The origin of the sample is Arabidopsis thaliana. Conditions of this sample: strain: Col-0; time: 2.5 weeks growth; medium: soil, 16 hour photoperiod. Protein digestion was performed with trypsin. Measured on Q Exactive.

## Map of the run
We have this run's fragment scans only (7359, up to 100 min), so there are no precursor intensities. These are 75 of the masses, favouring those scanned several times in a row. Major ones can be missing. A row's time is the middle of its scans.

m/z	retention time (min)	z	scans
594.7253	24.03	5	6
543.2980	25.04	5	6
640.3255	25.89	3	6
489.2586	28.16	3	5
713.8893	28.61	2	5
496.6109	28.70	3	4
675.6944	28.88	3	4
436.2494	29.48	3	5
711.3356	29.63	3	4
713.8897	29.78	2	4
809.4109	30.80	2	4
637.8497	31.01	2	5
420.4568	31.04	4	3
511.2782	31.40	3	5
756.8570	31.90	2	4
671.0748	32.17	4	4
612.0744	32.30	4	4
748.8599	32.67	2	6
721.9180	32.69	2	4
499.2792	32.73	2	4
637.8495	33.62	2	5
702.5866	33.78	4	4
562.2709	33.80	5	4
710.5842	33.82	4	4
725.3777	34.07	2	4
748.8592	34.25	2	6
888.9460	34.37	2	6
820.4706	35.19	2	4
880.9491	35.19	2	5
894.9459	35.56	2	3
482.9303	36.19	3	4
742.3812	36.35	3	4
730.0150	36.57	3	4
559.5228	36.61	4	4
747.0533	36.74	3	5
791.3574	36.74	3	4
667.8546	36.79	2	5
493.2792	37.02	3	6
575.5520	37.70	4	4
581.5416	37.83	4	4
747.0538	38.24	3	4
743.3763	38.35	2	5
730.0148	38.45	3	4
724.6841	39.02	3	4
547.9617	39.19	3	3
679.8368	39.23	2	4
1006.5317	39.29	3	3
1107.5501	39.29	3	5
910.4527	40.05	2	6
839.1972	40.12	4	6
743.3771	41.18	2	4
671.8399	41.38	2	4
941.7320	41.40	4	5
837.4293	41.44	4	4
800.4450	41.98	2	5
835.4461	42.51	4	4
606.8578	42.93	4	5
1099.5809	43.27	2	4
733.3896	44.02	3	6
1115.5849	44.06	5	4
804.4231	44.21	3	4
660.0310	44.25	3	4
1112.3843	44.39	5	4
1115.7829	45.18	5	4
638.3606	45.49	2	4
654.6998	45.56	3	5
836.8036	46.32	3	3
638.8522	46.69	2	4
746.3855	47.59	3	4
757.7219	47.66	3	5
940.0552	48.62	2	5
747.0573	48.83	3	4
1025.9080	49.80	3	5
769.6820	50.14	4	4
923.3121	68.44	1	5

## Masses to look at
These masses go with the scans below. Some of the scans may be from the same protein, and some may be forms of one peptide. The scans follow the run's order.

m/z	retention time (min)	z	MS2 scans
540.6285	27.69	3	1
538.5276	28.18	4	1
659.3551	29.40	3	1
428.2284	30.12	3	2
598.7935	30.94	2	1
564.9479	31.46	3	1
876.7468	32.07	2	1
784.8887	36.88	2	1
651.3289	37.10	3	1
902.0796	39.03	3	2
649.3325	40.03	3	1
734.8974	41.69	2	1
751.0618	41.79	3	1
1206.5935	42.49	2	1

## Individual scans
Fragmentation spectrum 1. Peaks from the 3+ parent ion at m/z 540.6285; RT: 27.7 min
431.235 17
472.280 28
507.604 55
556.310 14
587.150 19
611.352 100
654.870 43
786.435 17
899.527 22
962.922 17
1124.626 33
Identified fragments:
mz,ion
611.35,y11^2
507.60,y14^3
654.87,y12^2
1124.63,y10
472.28,y4
899.53,y8
786.44,y7
Sequence: VPDSPPQLDAKPEVK (good, 90%)

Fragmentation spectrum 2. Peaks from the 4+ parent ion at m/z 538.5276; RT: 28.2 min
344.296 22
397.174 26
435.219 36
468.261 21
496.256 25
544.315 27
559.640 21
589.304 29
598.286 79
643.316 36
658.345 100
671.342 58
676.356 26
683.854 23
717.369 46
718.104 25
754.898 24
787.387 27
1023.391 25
Identified fragments:
mz,ion
598.29,y5
671.34,b13^2
643.32,b6
435.22,y4
496.26,b5
754.90,y14^2
683.85,y12^2
468.26,a5
Sequence: SATHVFAASDRPTVIYSSNK (good, 90%)

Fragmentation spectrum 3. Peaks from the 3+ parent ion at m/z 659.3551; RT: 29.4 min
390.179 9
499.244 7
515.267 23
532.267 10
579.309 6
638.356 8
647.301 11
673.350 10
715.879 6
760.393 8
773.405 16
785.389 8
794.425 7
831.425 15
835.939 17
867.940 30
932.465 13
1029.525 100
Identified fragments:
mz,ion
1029.53,y9
867.94,y15^2
515.27,y9^2
835.94,y15-CH4SO^2
831.43,y7
932.47,y8
647.30,y5
532.27,y4
673.35,y12^2
760.39,y6
794.43,y14^2
579.31,y10^2
Sequence: LKM[+15.9949]EITSKPTALDELDR (firm, 99%)

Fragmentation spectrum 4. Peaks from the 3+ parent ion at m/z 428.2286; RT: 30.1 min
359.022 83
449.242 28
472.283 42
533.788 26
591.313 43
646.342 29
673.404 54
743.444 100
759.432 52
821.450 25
Identified fragments:
mz,ion
759.43,y7
591.31,y11^2
646.34,y6
533.79,y10^2
Sequence: TDGLHIADEAIK (good, 90%)

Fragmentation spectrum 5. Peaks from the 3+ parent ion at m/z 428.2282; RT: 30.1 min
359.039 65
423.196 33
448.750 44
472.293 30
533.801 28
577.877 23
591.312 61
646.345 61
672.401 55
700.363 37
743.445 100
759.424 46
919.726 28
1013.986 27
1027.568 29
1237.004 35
The same precursor as scan 4 and at about the same time. Shared peaks include scan 4's y6, y7, y10^2 and y11^2.
Identified fragments:
mz,ion
646.35,y6
591.31,y11^2
759.42,y7
448.75,y8^2
533.80,y10^2
Sequence: TDGLHIADEAIK (good, 90%)

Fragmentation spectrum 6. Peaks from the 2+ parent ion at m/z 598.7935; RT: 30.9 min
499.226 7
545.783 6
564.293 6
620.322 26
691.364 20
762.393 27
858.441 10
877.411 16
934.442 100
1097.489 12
Identified fragments:
mz,ion
934.44,y10
762.39,y8
620.32,y6
691.36,y7
877.41,y9
1097.49,y11
Sequence: VYGDAAGSMLGR (firm, 99%)

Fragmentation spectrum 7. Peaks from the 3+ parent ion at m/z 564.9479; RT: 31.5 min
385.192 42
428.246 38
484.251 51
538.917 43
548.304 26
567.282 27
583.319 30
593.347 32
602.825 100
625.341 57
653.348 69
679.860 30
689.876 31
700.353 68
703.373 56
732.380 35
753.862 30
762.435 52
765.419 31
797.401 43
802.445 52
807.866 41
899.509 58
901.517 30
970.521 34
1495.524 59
Identified fragments:
mz,ion
602.83,y11^2
653.35,y12^2
899.51,y8
762.44,y7
732.38,y14^2
970.52,y9
679.86,y13-H2O^2
548.30,y5
Sequence: DNSATFSAHLTSLNSK (good, 90%)

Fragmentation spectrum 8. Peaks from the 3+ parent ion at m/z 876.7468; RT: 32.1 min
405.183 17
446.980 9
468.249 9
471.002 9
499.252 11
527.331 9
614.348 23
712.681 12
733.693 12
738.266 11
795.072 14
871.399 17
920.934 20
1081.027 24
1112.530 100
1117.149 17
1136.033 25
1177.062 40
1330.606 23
Identified fragments:
mz,ion
1112.53,y20^2
1177.06,y21^2
614.35,y5
1330.61,y11
405.18,b3
468.25,internal PLEQ
Sequence: FQEPSTVVGESHPM[+15.9949]DVEEPLEQK (tentative, 60%) / something unlisted (tentative, 40%)

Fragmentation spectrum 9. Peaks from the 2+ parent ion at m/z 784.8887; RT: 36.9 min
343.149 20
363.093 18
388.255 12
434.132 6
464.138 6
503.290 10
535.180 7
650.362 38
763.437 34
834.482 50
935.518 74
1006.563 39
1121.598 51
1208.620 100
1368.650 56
Identified fragments:
mz,ion
1208.62,y12
935.52,y9
1368.65,y13
1121.60,y11
834.48,y8
1006.56,y10
650.36,y6
763.44,y7
343.15,b3-H2O
388.26,y4
503.29,y5
Sequence: VTC[+57.0215]SDATAIFDVAAK (firm, 99%)

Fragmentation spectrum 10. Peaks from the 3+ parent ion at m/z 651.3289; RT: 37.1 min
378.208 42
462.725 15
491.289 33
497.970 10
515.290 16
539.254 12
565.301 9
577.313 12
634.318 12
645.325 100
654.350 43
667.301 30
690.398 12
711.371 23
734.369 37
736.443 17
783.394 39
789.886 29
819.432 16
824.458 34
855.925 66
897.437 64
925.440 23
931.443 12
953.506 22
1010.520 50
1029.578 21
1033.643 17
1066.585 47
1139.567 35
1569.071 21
Identified fragments:
mz,ion
645.33,precursor-H2O^3
855.93,y15^2
897.44,y8
1010.52,y9
654.35,y6
783.39,y7
734.37,y13^2
1139.57,y10
491.29,y5
667.30,b6-H2O
789.89,y14-H2O^2
925.44,b8-NH3
462.73,b8-H2O^2
539.25,b5-NH3
Sequence: QLNEAEKELNEYLSSGK (firm, 99%)
Looks chimeric with: YALELSSAVYGK, charge 2, m/z 650.85; its peaks: y7 711.37, y8 824.46, y9 953.51, y10 1066.59

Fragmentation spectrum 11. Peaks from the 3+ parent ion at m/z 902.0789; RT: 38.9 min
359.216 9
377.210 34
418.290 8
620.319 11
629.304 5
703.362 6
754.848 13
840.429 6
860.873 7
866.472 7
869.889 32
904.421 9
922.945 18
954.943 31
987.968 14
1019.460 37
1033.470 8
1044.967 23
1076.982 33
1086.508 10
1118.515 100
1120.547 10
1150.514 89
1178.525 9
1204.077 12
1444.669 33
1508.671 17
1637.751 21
Identified fragments:
mz,ion
1118.52,y20-CH4SO^2
1150.51,y20^2
1019.46,y18^2
1076.98,y19^2
869.89,y15^2
954.94,y17^2
922.95,y17-CH4SO^2
1508.67,y13
754.85,y13^2
620.32,y6
904.42,y8
1178.53,b11-H2O
1033.47,y9
860.87,y15-H2O^2
840.43,y8-CH4SO
703.36,y7-CH4SO
Sequence: FSGIFDEGLTESQM[+15.9949]IEHM[+15.9949]SDLASK (good, 90%)

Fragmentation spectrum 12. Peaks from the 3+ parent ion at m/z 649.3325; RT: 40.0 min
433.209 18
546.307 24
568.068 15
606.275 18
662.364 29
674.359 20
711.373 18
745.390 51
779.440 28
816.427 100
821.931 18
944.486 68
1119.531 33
Identified fragments:
mz,ion
816.43,y7
944.49,y8
745.39,y6
674.36,y5
433.21,y3
Sequence: TELTTDDLLQAAQIEER (good, 90%)

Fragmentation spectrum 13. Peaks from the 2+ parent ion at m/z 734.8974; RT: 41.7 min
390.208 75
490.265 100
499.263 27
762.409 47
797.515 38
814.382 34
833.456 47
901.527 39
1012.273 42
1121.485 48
Identified fragments:
mz,ion
490.27,y4
390.21,b3
762.41,y7
833.46,y8
Sequence: LFEVFASGKPVQF (fair, 80%) / something unlisted (speculative, 20%)

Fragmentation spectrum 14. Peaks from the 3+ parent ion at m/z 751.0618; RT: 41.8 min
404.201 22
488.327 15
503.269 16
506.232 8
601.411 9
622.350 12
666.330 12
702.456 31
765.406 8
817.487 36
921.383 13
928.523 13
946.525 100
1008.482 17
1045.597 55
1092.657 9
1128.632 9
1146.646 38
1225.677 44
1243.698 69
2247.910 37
Identified fragments:
mz,ion
946.53,y8
1243.70,y11
1045.60,y9
1225.68,y11-H2O
1146.65,y10
817.49,y7
702.46,y6
404.20,b3
1008.48,b8
503.27,b4
488.33,y4
928.52,y8-H2O
622.35,y11^2
666.33,b5
1128.63,y10-H2O
601.41,y5
765.41,b6
506.23,internal YVDQ
Sequence: FQQVYVDQPTVEDTISILR (firm, 99%)

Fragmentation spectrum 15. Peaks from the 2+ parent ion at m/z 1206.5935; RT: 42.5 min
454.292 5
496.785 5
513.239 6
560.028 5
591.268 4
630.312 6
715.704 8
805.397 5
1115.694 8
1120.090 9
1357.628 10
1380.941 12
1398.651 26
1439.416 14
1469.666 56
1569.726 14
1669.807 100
Identified fragments:
mz,ion
1669.81,y15
1469.67,y13
1398.65,y12
630.31,b6
805.40,y7
591.27,y5
Sequence: LVDSNTITVAFDETTTLDDVDK (good, 90%)

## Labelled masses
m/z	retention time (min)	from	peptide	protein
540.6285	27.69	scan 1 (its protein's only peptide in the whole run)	VPDSPPQLDAKPEVK	At2g20020 (rests on one peptide)
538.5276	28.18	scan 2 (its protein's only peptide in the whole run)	SATHVFAASDRPTVIYSSNK	DDB1A (rests on one peptide)
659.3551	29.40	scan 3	LKM[+15.9949]EITSKPTALDELDR	CLPB3
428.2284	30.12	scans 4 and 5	TDGLHIADEAIK	DNA topoisomerase (F4JRX3)
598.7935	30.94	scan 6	VYGDAAGSMLGR	CLPB3
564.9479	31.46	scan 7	DNSATFSAHLTSLNSK	DNA topoisomerase (F4JRX3)
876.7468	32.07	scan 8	FQEPSTVVGESHPM[+15.9949]DVEEPLEQK (uncertain)	SAP domain-containing protein (A0A178V0X9), if the peptide is right
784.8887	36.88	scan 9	VTC[+57.0215]SDATAIFDVAAK	GLDP2
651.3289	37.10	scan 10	QLNEAEKELNEYLSSGK	CLPB3
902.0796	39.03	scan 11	FSGIFDEGLTESQM[+15.9949]IEHM[+15.9949]SDLASK	GLDP2
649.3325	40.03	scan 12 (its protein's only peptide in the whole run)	TELTTDDLLQAAQIEER	FTSHI2 (rests on one peptide)
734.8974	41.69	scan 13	LFEVFASGKPVQF (uncertain)	GLDP2, if the peptide is right
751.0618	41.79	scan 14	FQQVYVDQPTVEDTISILR	CLPB3
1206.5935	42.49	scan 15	LVDSNTITVAFDETTTLDDVDK	GLDP2

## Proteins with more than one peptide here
- Scans 3, 6, 10 and 14: 4 peptides of Chaperone protein ClpB3, chloroplastic (CLPB3, Q9LF37). These scans cover residues 150-161, 409-427, 477-493 and 588-604 of its 968 residues.
- Scans 4, 5 and 7: 2 peptides of DNA topoisomerase (At4g31210, F4JRX3). These scans cover residues 677-692 and 782-793 of its 1284 residues.
- Scans 9, 11 and 15: 3 peptides of Glycine dehydrogenase (decarboxylating) 2, mitochondrial (GLDP2, O80988). These scans cover residues 127-150, 467-481 and 488-509 of its 1044 residues. Scan 13 may belong here too.